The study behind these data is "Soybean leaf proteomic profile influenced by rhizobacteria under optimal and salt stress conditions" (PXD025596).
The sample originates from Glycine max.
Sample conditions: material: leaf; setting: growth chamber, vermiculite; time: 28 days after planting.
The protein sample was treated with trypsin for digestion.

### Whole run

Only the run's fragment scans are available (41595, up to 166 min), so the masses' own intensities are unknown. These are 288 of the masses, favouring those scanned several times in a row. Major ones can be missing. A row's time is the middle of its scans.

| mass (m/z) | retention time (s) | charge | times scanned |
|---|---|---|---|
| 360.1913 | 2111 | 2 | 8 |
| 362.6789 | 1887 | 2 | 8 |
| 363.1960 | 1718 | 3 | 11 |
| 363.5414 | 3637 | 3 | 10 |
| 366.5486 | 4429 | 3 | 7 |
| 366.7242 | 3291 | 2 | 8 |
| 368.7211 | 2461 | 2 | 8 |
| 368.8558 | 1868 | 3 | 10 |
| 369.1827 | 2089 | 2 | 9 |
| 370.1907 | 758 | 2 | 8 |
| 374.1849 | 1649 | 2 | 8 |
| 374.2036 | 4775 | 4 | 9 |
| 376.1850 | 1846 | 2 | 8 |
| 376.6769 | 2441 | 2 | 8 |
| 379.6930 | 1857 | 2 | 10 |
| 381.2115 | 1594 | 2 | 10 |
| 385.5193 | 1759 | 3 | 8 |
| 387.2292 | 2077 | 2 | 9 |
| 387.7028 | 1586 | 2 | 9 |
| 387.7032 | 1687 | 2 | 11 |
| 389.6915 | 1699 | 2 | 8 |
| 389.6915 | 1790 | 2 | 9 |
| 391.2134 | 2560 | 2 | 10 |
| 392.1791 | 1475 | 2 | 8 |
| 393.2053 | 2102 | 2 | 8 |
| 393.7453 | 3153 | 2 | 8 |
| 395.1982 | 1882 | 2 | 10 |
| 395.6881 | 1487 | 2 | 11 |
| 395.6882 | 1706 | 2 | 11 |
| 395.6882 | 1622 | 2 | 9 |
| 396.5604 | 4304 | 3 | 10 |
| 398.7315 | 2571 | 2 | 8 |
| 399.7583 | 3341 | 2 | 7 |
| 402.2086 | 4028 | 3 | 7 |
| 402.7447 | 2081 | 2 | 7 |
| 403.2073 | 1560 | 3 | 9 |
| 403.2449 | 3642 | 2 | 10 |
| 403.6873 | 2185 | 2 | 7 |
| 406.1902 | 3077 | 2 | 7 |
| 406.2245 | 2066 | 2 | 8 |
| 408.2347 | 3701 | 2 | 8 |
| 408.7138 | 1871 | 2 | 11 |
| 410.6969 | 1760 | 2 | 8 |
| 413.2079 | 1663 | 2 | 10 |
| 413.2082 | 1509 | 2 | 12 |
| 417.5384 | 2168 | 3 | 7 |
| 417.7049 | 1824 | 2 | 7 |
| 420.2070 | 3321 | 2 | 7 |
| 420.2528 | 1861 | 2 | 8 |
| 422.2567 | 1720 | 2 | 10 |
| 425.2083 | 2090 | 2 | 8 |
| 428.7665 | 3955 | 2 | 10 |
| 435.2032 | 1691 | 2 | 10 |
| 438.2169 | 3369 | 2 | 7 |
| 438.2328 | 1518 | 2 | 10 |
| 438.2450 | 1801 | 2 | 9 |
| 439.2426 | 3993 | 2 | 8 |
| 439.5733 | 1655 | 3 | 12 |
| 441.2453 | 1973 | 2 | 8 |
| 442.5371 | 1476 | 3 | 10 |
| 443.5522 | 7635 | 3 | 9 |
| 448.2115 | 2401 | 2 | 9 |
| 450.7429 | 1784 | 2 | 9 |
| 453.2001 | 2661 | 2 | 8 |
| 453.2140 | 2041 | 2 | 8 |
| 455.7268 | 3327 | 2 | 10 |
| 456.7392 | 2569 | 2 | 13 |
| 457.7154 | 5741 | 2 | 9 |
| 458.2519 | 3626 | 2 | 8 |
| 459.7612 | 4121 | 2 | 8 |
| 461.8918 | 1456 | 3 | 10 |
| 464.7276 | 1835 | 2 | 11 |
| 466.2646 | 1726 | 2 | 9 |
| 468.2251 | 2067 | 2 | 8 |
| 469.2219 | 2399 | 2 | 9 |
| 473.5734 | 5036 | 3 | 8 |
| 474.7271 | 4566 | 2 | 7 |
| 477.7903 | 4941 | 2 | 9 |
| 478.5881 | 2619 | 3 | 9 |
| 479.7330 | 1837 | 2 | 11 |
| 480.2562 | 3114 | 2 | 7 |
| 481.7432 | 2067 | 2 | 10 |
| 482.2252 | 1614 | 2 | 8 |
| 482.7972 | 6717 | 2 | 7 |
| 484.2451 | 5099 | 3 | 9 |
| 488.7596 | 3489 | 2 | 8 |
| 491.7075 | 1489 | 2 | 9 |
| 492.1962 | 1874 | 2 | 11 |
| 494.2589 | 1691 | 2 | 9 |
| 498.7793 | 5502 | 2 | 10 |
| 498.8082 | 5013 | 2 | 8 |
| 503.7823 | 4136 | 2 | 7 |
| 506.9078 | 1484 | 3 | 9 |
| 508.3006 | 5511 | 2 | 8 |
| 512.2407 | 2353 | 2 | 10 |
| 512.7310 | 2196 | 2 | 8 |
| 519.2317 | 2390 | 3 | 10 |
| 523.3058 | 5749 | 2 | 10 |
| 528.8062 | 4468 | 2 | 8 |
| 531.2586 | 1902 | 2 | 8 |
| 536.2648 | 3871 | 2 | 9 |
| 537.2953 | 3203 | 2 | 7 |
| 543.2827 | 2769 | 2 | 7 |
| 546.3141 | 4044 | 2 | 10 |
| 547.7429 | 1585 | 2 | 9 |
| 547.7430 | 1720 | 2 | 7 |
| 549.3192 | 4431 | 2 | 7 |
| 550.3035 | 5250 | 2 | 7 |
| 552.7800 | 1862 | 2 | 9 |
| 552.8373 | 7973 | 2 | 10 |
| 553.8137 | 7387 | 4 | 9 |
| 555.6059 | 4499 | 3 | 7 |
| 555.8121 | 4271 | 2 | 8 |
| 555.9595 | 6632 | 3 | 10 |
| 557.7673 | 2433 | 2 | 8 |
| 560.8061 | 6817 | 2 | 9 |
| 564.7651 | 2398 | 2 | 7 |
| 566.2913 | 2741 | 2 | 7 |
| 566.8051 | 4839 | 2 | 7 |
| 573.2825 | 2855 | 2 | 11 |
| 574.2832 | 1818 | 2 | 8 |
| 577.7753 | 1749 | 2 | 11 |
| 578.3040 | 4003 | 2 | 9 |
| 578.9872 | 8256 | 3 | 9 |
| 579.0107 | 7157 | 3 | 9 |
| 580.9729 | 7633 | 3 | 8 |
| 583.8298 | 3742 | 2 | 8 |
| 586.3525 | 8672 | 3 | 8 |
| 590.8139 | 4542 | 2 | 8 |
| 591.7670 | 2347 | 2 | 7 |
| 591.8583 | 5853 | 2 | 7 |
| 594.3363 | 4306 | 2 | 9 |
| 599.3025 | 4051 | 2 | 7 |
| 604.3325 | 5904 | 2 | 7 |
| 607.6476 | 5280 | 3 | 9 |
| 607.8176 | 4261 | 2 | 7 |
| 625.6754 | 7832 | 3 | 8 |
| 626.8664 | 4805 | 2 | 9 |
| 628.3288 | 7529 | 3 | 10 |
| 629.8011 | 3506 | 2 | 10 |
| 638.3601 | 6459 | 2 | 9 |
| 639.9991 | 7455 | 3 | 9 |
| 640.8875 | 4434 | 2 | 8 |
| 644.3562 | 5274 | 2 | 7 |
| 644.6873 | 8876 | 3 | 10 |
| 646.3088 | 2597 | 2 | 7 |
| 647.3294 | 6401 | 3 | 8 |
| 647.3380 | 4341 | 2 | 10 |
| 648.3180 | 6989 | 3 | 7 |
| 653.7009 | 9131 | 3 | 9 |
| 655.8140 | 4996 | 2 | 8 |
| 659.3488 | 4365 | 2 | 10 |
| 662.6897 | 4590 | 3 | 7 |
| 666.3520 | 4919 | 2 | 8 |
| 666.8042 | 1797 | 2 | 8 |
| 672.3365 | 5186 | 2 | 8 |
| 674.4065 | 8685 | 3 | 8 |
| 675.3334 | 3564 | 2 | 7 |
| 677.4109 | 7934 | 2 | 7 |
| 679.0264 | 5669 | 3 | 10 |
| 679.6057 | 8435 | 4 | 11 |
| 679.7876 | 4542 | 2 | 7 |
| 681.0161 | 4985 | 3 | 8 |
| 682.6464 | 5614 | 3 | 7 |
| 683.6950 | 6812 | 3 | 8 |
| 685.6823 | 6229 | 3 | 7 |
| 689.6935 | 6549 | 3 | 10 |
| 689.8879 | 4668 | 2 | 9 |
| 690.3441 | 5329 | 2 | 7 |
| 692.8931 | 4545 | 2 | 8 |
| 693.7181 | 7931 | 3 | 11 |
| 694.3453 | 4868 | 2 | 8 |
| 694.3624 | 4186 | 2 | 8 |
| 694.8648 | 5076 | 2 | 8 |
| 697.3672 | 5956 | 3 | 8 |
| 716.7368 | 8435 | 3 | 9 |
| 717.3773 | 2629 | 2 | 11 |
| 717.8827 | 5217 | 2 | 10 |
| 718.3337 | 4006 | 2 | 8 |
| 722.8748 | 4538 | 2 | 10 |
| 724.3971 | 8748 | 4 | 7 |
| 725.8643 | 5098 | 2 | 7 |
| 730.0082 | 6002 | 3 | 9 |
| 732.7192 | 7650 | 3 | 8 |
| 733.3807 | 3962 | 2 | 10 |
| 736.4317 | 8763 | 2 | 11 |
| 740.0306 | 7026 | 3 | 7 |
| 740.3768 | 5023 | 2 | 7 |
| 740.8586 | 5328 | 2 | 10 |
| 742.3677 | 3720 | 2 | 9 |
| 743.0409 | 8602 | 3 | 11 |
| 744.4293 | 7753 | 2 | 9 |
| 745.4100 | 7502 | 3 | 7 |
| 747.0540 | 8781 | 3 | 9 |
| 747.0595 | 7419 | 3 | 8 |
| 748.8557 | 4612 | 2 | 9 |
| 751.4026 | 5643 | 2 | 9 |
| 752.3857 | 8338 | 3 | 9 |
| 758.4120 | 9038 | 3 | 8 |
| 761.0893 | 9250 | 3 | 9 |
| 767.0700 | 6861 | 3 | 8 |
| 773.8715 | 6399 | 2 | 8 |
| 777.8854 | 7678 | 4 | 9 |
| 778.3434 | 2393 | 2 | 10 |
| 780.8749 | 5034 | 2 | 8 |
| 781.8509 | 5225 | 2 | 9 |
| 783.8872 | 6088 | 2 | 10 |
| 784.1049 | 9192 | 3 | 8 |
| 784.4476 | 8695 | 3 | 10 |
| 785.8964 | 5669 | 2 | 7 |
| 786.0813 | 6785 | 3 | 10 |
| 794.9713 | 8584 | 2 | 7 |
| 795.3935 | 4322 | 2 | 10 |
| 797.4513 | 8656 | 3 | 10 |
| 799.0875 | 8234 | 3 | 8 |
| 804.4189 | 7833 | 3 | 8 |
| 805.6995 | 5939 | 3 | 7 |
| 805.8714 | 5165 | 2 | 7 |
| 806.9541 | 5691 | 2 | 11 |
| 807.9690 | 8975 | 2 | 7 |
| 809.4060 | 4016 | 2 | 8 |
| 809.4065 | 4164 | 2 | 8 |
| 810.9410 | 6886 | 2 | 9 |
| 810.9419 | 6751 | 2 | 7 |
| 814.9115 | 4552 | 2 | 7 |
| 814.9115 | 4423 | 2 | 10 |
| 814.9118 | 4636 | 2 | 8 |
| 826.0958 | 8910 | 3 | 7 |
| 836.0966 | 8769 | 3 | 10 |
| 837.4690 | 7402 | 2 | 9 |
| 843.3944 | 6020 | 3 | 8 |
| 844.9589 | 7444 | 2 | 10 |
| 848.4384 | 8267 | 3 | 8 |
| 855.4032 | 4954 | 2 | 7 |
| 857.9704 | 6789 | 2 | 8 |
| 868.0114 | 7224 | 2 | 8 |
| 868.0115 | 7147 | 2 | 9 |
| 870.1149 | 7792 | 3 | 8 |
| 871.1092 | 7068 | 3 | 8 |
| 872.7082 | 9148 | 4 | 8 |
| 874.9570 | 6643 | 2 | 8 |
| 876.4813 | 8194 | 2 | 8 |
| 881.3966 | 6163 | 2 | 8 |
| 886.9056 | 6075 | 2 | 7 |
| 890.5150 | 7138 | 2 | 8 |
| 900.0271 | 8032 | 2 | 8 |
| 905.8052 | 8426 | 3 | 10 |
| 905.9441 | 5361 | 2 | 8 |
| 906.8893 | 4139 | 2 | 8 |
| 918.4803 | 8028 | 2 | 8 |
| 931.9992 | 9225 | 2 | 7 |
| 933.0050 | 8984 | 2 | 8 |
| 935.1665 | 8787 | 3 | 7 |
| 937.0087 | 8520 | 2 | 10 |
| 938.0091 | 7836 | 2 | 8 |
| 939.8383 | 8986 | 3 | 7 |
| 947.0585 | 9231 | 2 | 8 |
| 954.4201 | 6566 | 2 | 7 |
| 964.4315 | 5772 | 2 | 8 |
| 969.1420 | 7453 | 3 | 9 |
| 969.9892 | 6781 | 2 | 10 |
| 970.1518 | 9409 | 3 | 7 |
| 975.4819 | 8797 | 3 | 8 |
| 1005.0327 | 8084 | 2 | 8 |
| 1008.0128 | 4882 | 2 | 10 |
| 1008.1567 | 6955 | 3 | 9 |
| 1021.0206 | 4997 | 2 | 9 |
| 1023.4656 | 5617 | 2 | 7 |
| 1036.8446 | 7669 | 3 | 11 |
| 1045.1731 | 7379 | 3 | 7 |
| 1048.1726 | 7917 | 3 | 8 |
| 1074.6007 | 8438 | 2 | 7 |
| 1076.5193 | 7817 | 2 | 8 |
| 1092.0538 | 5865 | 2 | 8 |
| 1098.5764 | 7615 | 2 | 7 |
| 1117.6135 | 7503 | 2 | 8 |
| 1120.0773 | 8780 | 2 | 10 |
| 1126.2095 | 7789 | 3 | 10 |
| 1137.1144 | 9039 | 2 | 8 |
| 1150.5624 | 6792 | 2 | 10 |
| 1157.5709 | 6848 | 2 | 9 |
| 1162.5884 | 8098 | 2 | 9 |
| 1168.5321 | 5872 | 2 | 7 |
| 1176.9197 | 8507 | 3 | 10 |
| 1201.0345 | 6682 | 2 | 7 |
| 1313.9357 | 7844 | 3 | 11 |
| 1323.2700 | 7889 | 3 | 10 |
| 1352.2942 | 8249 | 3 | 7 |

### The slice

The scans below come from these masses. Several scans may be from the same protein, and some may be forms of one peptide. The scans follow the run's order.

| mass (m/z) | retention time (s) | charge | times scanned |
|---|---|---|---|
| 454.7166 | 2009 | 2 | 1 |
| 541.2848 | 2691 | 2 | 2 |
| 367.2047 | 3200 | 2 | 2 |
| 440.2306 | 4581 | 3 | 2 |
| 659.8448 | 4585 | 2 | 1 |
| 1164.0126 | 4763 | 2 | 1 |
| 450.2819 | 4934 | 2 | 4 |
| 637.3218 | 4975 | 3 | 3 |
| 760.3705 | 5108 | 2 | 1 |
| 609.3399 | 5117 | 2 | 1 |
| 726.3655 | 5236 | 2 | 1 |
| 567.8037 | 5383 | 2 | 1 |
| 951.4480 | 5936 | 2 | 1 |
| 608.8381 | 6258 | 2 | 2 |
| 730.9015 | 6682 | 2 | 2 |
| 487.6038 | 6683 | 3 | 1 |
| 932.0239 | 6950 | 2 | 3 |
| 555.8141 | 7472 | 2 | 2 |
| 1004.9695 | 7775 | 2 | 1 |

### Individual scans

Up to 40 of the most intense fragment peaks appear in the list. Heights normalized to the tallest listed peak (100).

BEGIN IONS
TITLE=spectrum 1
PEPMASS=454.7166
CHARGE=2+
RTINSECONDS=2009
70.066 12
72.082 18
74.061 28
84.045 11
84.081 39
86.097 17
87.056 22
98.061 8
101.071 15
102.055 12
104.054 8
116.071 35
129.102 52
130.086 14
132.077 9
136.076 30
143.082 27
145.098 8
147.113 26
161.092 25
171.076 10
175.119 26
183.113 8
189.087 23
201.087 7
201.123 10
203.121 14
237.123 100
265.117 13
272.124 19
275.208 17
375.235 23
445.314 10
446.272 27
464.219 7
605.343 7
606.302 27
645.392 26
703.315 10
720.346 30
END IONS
Interpreted peaks:
175.119  y1
375.235  y3
446.272  y4
606.302  y5
720.346  y6
189.087  b2
703.315  y6-NH3
171.076  b2-H2O
161.092  a2
74.061  immonium T
86.097  immonium L/I
87.056  immonium N
Proposed peptide: STNC(+57.02)ASIR
Confidence in the match: 99%
Protein: Non-specific lipid-transfer protein (LOC100798112, C6SWY4)

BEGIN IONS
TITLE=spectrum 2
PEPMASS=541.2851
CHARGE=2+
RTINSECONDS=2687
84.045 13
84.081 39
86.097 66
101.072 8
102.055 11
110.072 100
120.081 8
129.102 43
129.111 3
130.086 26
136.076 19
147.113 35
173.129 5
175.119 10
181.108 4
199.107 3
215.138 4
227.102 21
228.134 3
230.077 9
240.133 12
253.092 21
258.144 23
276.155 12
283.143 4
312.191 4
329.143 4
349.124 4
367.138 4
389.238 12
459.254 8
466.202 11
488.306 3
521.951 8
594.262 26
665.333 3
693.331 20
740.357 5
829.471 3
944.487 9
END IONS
Interpreted peaks:
147.113  y1
276.155  y2
389.238  y3
488.306  y4
829.471  y7
944.487  y8
253.092  b2
367.138  b3
466.202  b4
594.262  b5
693.331  b6
129.102  y1-H2O
130.086  y1-NH3
258.144  y2-H2O
349.124  b3-H2O
665.333  a6
228.134  int. VQ
230.077  int. DN
329.143  int. DNV
84.045  immonium E-H2O
84.081  immonium K-NH3
86.097  immonium L/I
101.072  immonium Q
102.055  immonium E
110.072  immonium H
Proposed peptide: HDNVQVLEK
Confidence in the match: 99%
Protein: a variant or close relative of Tripeptidyl-peptidase 2 (GLYMA_09G137200, A0A0R0I854)

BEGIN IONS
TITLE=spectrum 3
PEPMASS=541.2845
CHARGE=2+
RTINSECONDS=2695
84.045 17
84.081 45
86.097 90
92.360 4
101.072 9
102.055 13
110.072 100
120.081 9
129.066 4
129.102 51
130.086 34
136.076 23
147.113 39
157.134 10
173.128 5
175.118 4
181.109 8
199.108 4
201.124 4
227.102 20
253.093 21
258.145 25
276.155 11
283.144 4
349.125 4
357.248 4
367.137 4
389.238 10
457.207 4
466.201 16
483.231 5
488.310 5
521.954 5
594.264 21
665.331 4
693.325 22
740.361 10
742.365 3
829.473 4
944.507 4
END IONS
Same precursor as scan 2 and at about the same time. Recurring here: scan 2's b5, b6, y1, y2, y3, y4, y7 and y8.
Interpreted peaks:
147.113  y1
276.155  y2
389.238  y3
488.310  y4
829.473  y7
944.507  y8
253.093  b2
367.137  b3
466.201  b4
594.264  b5
693.325  b6
129.102  y1-H2O
130.086  y1-NH3
258.145  y2-H2O
349.125  b3-H2O
665.331  a6
457.207  int. DNVQ
84.045  immonium E-H2O
84.081  immonium K-NH3
86.097  immonium L/I
101.072  immonium Q
102.055  immonium E
110.072  immonium H
Proposed peptide: HDNVQVLEK
Confidence in the match: 99%
Protein: a variant or close relative of Tripeptidyl-peptidase 2 (GLYMA_09G137200, A0A0R0I854)

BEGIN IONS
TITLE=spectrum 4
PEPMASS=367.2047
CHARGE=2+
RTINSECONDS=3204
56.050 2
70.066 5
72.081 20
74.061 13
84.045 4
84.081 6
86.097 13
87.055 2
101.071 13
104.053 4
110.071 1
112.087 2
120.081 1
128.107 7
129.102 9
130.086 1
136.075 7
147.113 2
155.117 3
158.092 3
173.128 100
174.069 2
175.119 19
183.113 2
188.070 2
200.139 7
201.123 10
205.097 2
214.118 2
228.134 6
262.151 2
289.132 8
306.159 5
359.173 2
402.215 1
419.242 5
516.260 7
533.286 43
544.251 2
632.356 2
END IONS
Interpreted peaks: none
Proposed peptide: no confident match

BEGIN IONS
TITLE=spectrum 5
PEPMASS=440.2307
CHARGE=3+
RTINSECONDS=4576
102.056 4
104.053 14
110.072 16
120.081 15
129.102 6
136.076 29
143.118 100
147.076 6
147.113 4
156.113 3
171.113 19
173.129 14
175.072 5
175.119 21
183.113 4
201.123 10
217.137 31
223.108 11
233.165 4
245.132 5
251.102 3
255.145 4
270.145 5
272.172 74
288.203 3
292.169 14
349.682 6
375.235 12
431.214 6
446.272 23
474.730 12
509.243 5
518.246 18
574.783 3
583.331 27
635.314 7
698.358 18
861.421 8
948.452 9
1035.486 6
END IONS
Interpreted peaks:
175.119  y1
288.203  y2
375.235  y3
446.272  y4
583.331  y5
292.169  y5(2+)
698.358  y6
349.682  y6(2+)
861.421  y7
431.214  y7(2+)
948.452  y8
474.730  y8(2+)
1035.486  y9
518.246  y9(2+)
574.783  y10(2+)
171.113  b2
509.243  y9-H2O(2+)
143.118  a2
147.076  int. SS-CO
173.129  int. LS-CO
175.072  int. SS
183.113  int. LS-H2O
201.123  int. LS
223.108  int. SY-CO
251.102  int. SY
110.072  immonium H
136.076  immonium Y
Proposed peptide: GILSSYDHASIR
Confidence in the match: 99%
Protein: Cytochrome c domain-containing protein (LOC100789781, C6TJ17)

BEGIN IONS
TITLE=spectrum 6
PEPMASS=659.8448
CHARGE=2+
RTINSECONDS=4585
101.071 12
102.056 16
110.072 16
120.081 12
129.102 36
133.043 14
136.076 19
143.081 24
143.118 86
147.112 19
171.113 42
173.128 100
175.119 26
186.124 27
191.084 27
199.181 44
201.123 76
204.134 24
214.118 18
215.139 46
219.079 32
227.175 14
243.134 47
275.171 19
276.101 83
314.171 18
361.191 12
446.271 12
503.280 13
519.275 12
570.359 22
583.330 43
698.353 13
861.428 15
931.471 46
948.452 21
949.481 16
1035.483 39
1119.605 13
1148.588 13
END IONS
The same neutral mass as scan 5, in a different charge state and at about the same time. The peaks in common include scan 5's b2, y1, y4, y5, y6, y7, y8 and y9.
Interpreted peaks:
175.119  y1
446.271  y4
583.330  y5
698.353  y6
861.428  y7
948.452  y8
1035.483  y9
171.113  b2
143.118  a2
110.072  immonium H
136.076  immonium Y
Proposed peptide: GILSSYDHASIR
Confidence in the match: 90%
Protein: Cytochrome c domain-containing protein (LOC100789781, C6TJ17)

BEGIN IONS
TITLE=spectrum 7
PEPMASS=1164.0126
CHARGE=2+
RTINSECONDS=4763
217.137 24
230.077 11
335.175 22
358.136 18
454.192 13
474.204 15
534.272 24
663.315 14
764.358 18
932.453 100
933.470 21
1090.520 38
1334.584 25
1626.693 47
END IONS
Interpreted peaks:
335.175  y3
534.272  y5
663.315  y6
764.358  y7
932.453  y9
1090.520  y11
1334.584  y13
1626.693  y15
474.204  b4
217.137  a2
230.077  int. ND
358.136  int. NDGA
Proposed peptide: MLNDGAVEYEDGTPATEAQMGK
Confidence in the match: 90%
Protein: Cytochrome c domain-containing protein (LOC100789781, C6TJ17)

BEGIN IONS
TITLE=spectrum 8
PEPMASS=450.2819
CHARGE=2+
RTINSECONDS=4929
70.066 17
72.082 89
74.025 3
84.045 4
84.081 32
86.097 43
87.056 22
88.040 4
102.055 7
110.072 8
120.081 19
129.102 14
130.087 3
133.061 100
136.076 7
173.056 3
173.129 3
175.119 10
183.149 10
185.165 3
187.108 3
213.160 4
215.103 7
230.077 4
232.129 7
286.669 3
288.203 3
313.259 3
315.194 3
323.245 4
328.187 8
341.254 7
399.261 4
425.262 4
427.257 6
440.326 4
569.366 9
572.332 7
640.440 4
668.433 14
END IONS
Interpreted peaks:
133.061  y1
232.129  y2
341.254  b3
569.366  b5
668.433  b6
215.103  y2-NH3
323.245  b3-H2O
313.259  a3
640.440  a6
185.165  int. LV-CO
213.160  int. LV
328.187  int. VLD
427.257  int. VLDV
72.082  immonium V
84.081  immonium K-NH3
86.097  immonium L/I
87.056  immonium N
88.040  immonium D
Proposed peptide: KLVLDVVN
Confidence in the match: 99%
Protein: Cytochrome c domain-containing protein (LOC100789781, C6TJ17)

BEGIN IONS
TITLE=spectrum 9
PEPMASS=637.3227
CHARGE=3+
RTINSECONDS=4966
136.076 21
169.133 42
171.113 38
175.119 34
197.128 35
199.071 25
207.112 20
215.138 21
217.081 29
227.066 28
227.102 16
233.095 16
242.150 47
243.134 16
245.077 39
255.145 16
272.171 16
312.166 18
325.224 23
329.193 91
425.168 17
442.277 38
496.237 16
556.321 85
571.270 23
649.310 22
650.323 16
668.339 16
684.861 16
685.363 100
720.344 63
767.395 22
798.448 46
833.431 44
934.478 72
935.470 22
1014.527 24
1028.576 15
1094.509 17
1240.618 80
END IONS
Interpreted peaks:
175.119  y1
272.171  y2
329.193  y3
442.277  y4
556.321  y5
685.363  y6
798.448  y7
1014.527  y9
1240.618  y11
684.861  y12(2+)
245.077  b2
767.395  b7
255.145  y2-NH3
312.166  y3-NH3
668.339  y6-NH3
227.066  b2-H2O
425.168  b4-H2O
1094.509  b10-H2O
217.081  a2
169.133  int. PV-CO
171.113  int. LG
197.128  int. PV
215.138  int. EL-CO
227.102  int. PE
243.134  int. EL
325.224  int. PVK
Proposed peptide: EDTPVKPESELENLGPR
Confidence in the match: 99%
Protein: Rubredoxin-like domain-containing protein (LOC100306607, A0A0R0KZ92)

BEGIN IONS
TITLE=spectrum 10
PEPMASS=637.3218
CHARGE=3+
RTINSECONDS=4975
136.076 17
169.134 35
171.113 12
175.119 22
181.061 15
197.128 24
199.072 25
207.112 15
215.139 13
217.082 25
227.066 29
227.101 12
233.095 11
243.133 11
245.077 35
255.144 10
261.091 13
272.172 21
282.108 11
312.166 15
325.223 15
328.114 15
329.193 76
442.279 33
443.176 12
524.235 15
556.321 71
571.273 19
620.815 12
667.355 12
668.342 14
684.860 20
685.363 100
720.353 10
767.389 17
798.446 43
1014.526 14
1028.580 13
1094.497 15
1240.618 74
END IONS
Same precursor as scan 9 and at about the same time. Shared peaks include that scan's y3, y4, y5, y6, y7, y9, y11 and y12(2+).
Interpreted peaks:
175.119  y1
272.172  y2
329.193  y3
442.279  y4
556.321  y5
685.363  y6
798.446  y7
1014.526  y9
1240.618  y11
620.815  y11(2+)
684.860  y12(2+)
245.077  b2
443.176  b4
767.389  b7
255.144  y2-NH3
312.166  y3-NH3
667.355  y6-H2O
668.342  y6-NH3
227.066  b2-H2O
328.114  b3-H2O
524.235  b5-H2O
1094.497  b10-H2O
217.082  a2
169.134  int. PV-CO
171.113  int. LG
197.128  int. PV
215.139  int. EL-CO
227.101  int. PE
243.133  int. EL
325.223  int. PVK
Proposed peptide: EDTPVKPESELENLGPR
Confidence in the match: 99%
Protein: Rubredoxin-like domain-containing protein (LOC100306607, A0A0R0KZ92)

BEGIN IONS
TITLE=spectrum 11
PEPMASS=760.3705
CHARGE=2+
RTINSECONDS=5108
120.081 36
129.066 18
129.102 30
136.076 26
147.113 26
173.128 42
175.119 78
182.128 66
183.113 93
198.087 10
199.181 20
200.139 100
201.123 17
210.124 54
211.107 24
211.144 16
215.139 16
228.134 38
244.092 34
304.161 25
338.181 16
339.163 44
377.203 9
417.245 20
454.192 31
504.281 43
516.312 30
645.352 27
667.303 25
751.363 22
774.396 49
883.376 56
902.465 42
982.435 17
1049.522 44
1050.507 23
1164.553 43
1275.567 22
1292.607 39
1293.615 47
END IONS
Interpreted peaks:
175.119  y1
304.161  y2
417.245  y3
516.312  y4
645.352  y5
774.396  y6
902.465  y7
1049.522  y8
1164.553  y9
1292.607  y10
228.134  b2
210.124  b2-H2O
211.107  b2-NH3
338.181  b3-H2O
339.163  b3-NH3
454.192  b4-NH3
200.139  a2
751.363  precursor-H2O(2+)
244.092  int. QD
120.081  immonium F
1293.615  y10 iso1
Proposed peptide: QVQDFQEEVLER
Confidence in the match: 99%
Protein: Uncharacterized protein (LOC100800588, K7KDF4)

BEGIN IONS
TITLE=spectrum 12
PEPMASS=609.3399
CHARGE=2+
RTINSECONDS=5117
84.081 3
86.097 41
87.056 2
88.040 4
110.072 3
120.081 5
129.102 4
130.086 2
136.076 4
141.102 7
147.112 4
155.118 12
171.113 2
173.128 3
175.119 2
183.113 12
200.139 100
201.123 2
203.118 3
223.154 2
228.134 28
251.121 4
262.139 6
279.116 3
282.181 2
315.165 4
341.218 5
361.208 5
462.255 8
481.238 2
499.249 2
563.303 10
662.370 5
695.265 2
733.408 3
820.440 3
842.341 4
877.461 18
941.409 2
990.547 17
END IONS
Interpreted peaks:
147.112  y1
262.139  y2
361.208  y3
462.255  y4
563.303  y5
662.370  y6
733.408  y7
820.440  y8
877.461  y9
990.547  y10
228.134  b2
341.218  b3
129.102  y1-H2O
130.086  y1-NH3
87.056  a1
200.139  a2
171.113  int. LG
173.128  int. VT-CO
183.113  int. VT-H2O
201.123  int. VT
315.165  int. GSAV
84.081  immonium K-NH3
86.097  immonium L/I
88.040  immonium D
Proposed peptide: NILGSAVTTVDK
Confidence in the match: 99%
Protein: Non-specific lipid-transfer protein (LOC100798112, C6SWY4)

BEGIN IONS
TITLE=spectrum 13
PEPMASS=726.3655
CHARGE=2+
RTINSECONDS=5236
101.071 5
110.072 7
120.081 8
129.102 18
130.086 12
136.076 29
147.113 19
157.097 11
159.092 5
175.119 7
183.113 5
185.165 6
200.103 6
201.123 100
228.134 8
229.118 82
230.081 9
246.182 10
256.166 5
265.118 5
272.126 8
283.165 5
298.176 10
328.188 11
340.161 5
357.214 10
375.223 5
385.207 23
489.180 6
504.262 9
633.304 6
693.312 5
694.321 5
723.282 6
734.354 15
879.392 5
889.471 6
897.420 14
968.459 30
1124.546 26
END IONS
Interpreted peaks:
147.113  y1
246.182  y2
375.223  y3
504.262  y4
633.304  y5
734.354  y6
897.420  y7
968.459  y8
1124.546  y10
229.118  b2
328.188  b3
385.207  b4
129.102  y1-H2O
130.086  y1-NH3
357.214  y3-H2O
201.123  a2
157.097  int. VG
228.134  int. GVA
256.166  int. VGV
265.118  int. YT
489.180  int. TEEE
136.076  immonium Y
Proposed peptide: DLVGVAYTEEEVK
Confidence in the match: 99%
Protein: Cytochrome c domain-containing protein (LOC100789781, C6TJ17)

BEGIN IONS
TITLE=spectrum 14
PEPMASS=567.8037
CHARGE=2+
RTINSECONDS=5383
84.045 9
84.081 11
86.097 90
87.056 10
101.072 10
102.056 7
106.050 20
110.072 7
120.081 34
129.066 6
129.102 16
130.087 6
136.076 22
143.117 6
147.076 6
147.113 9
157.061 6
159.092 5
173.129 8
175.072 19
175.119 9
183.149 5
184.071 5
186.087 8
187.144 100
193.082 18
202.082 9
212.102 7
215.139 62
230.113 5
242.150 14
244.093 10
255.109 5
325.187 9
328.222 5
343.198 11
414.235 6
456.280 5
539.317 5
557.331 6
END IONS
Interpreted peaks:
106.050  y1
193.082  y2
215.139  b2
328.222  b3
456.280  b4
557.331  b5
175.072  y2-H2O
539.317  b5-H2O
187.144  a2
184.071  int. NS-H2O
186.087  int. AN
202.082  int. NS
212.102  int. QT-H2O
230.113  int. QT
242.150  int. IQ
325.187  int. IQT-H2O
343.198  int. IQT
414.235  int. QTLA
84.045  immonium Q-NH3
86.097  immonium L/I
87.056  immonium N
101.072  immonium Q
Proposed peptide: TIIQTLANSSS
Confidence in the match: 99%
Protein: Chlorophyll a-b binding protein, chloroplastic (LOC100804934, I1K7Z5)

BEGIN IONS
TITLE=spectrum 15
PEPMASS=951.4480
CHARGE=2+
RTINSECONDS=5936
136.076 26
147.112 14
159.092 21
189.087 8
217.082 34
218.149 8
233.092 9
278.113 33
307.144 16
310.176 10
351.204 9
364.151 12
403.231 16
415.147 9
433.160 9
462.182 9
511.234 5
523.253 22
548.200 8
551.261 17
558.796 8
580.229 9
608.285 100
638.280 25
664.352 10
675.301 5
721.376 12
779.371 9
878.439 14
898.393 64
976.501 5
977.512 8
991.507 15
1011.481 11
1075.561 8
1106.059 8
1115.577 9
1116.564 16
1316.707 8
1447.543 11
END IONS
Interpreted peaks:
147.112  y1
307.144  y2
511.234  y4
608.285  y5
721.376  y6
991.507  y9
278.113  b2
462.182  int. PGFC(+57.02)
136.076  immonium Y
Proposed peptide: YNINDQYAQALPGFC(+57.02)K
Confidence in the match: 90%
Protein: Non-specific lipid-transfer protein (LOC100798112, C6SWY4)

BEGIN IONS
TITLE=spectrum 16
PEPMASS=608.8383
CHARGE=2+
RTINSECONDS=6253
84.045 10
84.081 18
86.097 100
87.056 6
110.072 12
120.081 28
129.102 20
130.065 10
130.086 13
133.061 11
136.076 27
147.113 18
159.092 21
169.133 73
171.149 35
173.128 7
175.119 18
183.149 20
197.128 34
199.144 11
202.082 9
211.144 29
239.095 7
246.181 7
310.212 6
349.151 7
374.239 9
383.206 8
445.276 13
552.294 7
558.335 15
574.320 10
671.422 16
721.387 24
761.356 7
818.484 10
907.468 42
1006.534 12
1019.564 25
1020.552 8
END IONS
Interpreted peaks:
147.113  y1
246.181  y2
374.239  y4
445.276  y5
574.320  y6
721.387  y7
907.468  y8
1006.534  y9
552.294  y10(2+)
211.144  b2
310.212  b3
129.102  y1-H2O
130.086  y1-NH3
183.149  a2
169.133  int. PV-CO
197.128  int. PV
383.206  int. PVW
84.045  immonium E-H2O
84.081  immonium K-NH3
86.097  immonium L/I
120.081  immonium F
159.092  immonium W
Proposed peptide: IPVWFEAGAVK
Confidence in the match: 99%
Protein: Chlorophyll a-b binding protein, chloroplastic (LOC100804934, I1K7Z5)

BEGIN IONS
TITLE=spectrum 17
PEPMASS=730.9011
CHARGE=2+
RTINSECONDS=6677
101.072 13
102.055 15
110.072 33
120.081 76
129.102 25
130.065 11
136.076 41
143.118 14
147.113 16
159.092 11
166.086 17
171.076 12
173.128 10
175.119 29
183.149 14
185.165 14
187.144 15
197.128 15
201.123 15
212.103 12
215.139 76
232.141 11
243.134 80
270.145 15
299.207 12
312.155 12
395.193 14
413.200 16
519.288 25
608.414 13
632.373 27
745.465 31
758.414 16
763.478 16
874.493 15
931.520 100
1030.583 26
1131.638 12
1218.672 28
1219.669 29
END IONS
Interpreted peaks:
175.119  y1
232.141  y2
519.288  y5
632.373  y6
874.493  y8
931.520  y9
1030.583  y10
1131.638  y11
1218.672  y12
243.134  b2
312.155  b3-H2O
413.200  b4-H2O
215.139  a2
173.128  int. TV-CO
201.123  int. TV
102.055  immonium E
1219.669  y12 iso1
Proposed peptide: IESTVGEILSTVGR
Confidence in the match: 99%
Protein: Uncharacterized protein (LOC100800588, K7KDF4)

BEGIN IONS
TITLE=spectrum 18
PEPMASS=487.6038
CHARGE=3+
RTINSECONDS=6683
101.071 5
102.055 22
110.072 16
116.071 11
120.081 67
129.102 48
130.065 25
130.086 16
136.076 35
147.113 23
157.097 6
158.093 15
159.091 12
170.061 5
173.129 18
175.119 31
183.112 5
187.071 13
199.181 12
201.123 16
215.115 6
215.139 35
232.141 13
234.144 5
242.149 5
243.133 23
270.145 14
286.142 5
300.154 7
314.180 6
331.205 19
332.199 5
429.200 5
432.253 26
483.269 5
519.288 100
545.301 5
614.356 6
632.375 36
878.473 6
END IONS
Same neutral mass as scan 17, at another charge and at about the same time. Shared peaks include that scan's b2, y1, y2, y5 and y6.
Interpreted peaks:
175.119  y1
232.141  y2
331.205  y3
432.253  y4
519.288  y5
632.375  y6
243.133  b2
158.093  y1-NH3
215.115  y2-NH3
314.180  y3-NH3
614.356  y6-H2O
215.139  a2
129.102  int. VG-CO
157.097  int. VG
173.129  int. TV-CO
183.112  int. TV-H2O
187.071  int. GE
201.123  int. TV
286.142  int. VGE
300.154  int. GEI
102.055  immonium E
Proposed peptide: IESTVGEILSTVGR
Confidence in the match: 99%
Protein: Uncharacterized protein (LOC100800588, K7KDF4)

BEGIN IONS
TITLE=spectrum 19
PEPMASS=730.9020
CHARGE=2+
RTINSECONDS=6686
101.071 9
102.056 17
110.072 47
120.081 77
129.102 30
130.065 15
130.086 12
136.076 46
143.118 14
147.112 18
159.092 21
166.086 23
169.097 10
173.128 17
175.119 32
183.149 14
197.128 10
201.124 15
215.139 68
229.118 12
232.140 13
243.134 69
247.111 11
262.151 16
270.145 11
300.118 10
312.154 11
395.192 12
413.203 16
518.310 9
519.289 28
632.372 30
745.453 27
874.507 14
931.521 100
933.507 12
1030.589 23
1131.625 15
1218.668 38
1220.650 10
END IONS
Same neutral mass as scan 18, in a different charge state and at about the same time. Recurring here: scan 18's b2, y1, y2, y5 and y6.
Interpreted peaks:
175.119  y1
232.140  y2
519.289  y5
632.372  y6
745.453  y7
874.507  y8
931.521  y9
1030.589  y10
1218.668  y12
243.134  b2
312.154  b3-H2O
413.203  b4-H2O
215.139  a2
173.128  int. TV-CO
201.124  int. TV
102.056  immonium E
Proposed peptide: IESTVGEILSTVGR
Confidence in the match: 99%
Protein: Uncharacterized protein (LOC100800588, K7KDF4)

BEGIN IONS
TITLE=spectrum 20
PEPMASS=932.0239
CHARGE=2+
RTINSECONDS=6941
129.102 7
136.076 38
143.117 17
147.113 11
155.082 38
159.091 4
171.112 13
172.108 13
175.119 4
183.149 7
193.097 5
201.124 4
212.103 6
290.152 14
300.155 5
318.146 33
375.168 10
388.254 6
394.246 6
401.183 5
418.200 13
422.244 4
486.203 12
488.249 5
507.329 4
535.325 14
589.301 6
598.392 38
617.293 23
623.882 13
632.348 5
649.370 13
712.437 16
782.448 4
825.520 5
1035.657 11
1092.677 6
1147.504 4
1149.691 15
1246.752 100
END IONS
Interpreted peaks:
147.113  y1
388.254  y4
598.392  y6
712.437  y7
825.520  y8
1035.657  y10
1092.677  y11
1149.691  y12
1246.752  y13
623.882  y13(2+)
782.448  y16(2+)
171.112  b2
300.155  b3
617.293  b6
129.102  y1-H2O
201.124  y2-NH3
143.117  a2
589.301  a6
155.082  int. PG
212.103  int. NP
318.146  int. PGY
375.168  int. GYPG
535.325  int. PLLNP
136.076  immonium Y
Proposed peptide: GLEPGYPGGPLLNPLGLAK
Confidence in the match: 99%
Protein: Chlorophyll a-b binding protein, chloroplastic (LOC100804934, I1K7Z5)

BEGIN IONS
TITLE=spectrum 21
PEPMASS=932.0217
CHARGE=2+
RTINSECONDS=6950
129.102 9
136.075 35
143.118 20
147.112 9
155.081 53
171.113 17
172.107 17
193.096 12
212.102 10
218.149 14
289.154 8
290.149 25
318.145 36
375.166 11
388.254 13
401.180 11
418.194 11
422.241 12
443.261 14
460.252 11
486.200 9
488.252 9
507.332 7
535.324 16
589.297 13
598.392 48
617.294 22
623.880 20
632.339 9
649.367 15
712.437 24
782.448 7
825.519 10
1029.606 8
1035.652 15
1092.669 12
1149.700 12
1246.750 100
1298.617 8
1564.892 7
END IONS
Same precursor as scan 20 and at about the same time. Recurring here: scan 20's y7, y8, y10, y11, y12, y13, y13(2+) and y16(2+).
Interpreted peaks:
147.112  y1
218.149  y2
388.254  y4
598.392  y6
712.437  y7
825.519  y8
1035.652  y10
1092.669  y11
1149.700  y12
1246.750  y13
623.880  y13(2+)
782.448  y16(2+)
171.113  b2
617.294  b6
129.102  y1-H2O
143.118  a2
589.297  a6
155.081  int. PG
212.102  int. NP
318.145  int. PGY
375.166  int. GYPG
422.241  int. PGGPL
535.324  int. PLLNP
136.075  immonium Y
Proposed peptide: GLEPGYPGGPLLNPLGLAK
Confidence in the match: 99%
Protein: Chlorophyll a-b binding protein, chloroplastic (LOC100804934, I1K7Z5)

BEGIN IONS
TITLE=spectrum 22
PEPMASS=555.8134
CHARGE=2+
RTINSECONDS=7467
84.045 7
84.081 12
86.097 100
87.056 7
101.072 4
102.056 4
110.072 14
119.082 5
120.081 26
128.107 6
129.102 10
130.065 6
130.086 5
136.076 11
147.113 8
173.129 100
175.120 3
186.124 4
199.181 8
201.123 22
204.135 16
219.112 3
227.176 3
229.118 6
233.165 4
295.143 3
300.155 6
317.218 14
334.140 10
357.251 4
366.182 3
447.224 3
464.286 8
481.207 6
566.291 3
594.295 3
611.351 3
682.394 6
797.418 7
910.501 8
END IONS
Interpreted peaks:
147.113  y1
204.135  y2
317.218  y3
464.286  y4
611.351  y5
682.394  y6
797.418  y7
910.501  y8
201.123  b2
129.102  y1-H2O
130.086  y1-NH3
186.124  y2-H2O
173.129  a2
199.181  int. IL-CO
219.112  int. AF
227.176  int. IL
229.118  int. LD
295.143  int. FF
300.155  int. LDA
334.140  int. DAF
366.182  int. AFF
447.224  int. LDAF
481.207  int. DAFF
84.081  immonium K-NH3
86.097  immonium L/I
120.081  immonium F
Proposed peptide: SILDAFFLGK
Confidence in the match: 99%
Protein: Uncharacterized protein (LOC100800588, K7KDF4)

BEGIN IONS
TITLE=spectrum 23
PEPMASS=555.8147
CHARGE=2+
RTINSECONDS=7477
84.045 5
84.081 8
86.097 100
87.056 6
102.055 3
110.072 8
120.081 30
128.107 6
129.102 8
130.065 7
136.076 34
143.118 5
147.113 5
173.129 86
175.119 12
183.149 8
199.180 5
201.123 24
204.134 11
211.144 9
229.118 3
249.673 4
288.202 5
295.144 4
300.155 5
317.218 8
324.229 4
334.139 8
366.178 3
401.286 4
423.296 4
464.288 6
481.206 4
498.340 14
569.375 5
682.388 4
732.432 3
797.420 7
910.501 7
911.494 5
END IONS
The same precursor as scan 22 and at about the same time. Shared peaks include that scan's b2, y1, y2, y3, y4, y6, y7 and y8.
Interpreted peaks:
147.113  y1
204.134  y2
317.218  y3
464.288  y4
682.388  y6
797.420  y7
910.501  y8
201.123  b2
129.102  y1-H2O
173.129  a2
229.118  int. LD
295.144  int. FF
300.155  int. LDA
334.139  int. DAF
481.206  int. DAFF
84.081  immonium K-NH3
86.097  immonium L/I
120.081  immonium F
Proposed peptide: SILDAFFLGK
Confidence in the match: 99%
Protein: Uncharacterized protein (LOC100800588, K7KDF4)

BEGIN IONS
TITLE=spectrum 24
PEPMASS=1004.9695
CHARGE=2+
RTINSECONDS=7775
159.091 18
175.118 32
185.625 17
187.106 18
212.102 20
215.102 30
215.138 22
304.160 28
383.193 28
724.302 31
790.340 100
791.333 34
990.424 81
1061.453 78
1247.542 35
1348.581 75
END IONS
Interpreted peaks:
175.118  y1
304.160  y2
790.340  y6
990.424  y8
1061.453  y9
1247.542  y10
1348.581  y11
215.102  b2
383.193  b4-H2O
187.106  a2
215.138  int. LT
159.091  immonium W
Proposed peptide: DVVSFLTWAAEPEMEER
Confidence in the match: 99%
Protein: Cytochrome c domain-containing protein (LOC100789781, C6TJ17)

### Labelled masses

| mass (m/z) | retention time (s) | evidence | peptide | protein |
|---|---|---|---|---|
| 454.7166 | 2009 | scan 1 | STNC(+57.02)ASIR | Non-specific lipid-transfer protein (C6SWY4) |
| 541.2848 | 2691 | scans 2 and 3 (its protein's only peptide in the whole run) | HDNVQVLEK | a variant or close relative of Tripeptidyl-peptidase 2 (A0A0R0I854) (rests on one peptide) |
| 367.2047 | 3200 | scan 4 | not assigned | - |
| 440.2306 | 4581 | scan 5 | GILSSYDHASIR | Cytochrome c domain-containing protein (C6TJ17) |
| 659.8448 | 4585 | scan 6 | GILSSYDHASIR | Cytochrome c domain-containing protein (C6TJ17) |
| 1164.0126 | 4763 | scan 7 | MLNDGAVEYEDGTPATEAQMGK | Cytochrome c domain-containing protein (C6TJ17) |
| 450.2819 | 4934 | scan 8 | KLVLDVVN | Cytochrome c domain-containing protein (C6TJ17) |
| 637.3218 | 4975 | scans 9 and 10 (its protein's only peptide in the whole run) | EDTPVKPESELENLGPR | Rubredoxin-like domain-containing protein (A0A0R0KZ92) (rests on one peptide) |
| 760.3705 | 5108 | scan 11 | QVQDFQEEVLER | Uncharacterized protein (K7KDF4) |
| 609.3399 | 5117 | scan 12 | NILGSAVTTVDK | Non-specific lipid-transfer protein (C6SWY4) |
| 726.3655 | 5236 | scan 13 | DLVGVAYTEEEVK | Cytochrome c domain-containing protein (C6TJ17) |
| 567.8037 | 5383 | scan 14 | TIIQTLANSSS | Chlorophyll a-b binding protein, chloroplastic (I1K7Z5) |
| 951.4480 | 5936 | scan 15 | YNINDQYAQALPGFC(+57.02)K | Non-specific lipid-transfer protein (C6SWY4) |
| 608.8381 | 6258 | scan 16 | IPVWFEAGAVK | Chlorophyll a-b binding protein, chloroplastic (I1K7Z5) |
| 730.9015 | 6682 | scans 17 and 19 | IESTVGEILSTVGR | Uncharacterized protein (K7KDF4) |
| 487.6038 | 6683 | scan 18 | IESTVGEILSTVGR | Uncharacterized protein (K7KDF4) |
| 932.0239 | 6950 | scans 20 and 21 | GLEPGYPGGPLLNPLGLAK | Chlorophyll a-b binding protein, chloroplastic (I1K7Z5) |
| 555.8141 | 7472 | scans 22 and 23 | SILDAFFLGK | Uncharacterized protein (K7KDF4) |
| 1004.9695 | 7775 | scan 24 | DVVSFLTWAAEPEMEER | Cytochrome c domain-containing protein (C6TJ17) |

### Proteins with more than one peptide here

- Scans 1, 12 and 15: 3 peptides of Non-specific lipid-transfer protein (LOC100798112, C6SWY4). These scans cover residues 59-70, 84-99 and 109-116 of its 117 residues.
- Scans 5, 6, 7, 8, 13 and 24: 5 peptides of Cytochrome c domain-containing protein (LOC100789781, C6TJ17). These scans cover residues 82-93, 116-128, 229-267 and 300-307 of its 307 residues.
- Scans 11, 17, 18, 19, 22 and 23: 3 peptides of Uncharacterized protein (LOC100800588, K7KDF4). These scans cover residues 74-83, 93-106 and 114-125 of its 197 residues.
- Scans 14, 16, 20 and 21: 3 peptides of Chlorophyll a-b binding protein, chloroplastic (LOC100804934, I1K7Z5). These scans cover residues 146-156, 205-223 and 275-285 of its 285 residues.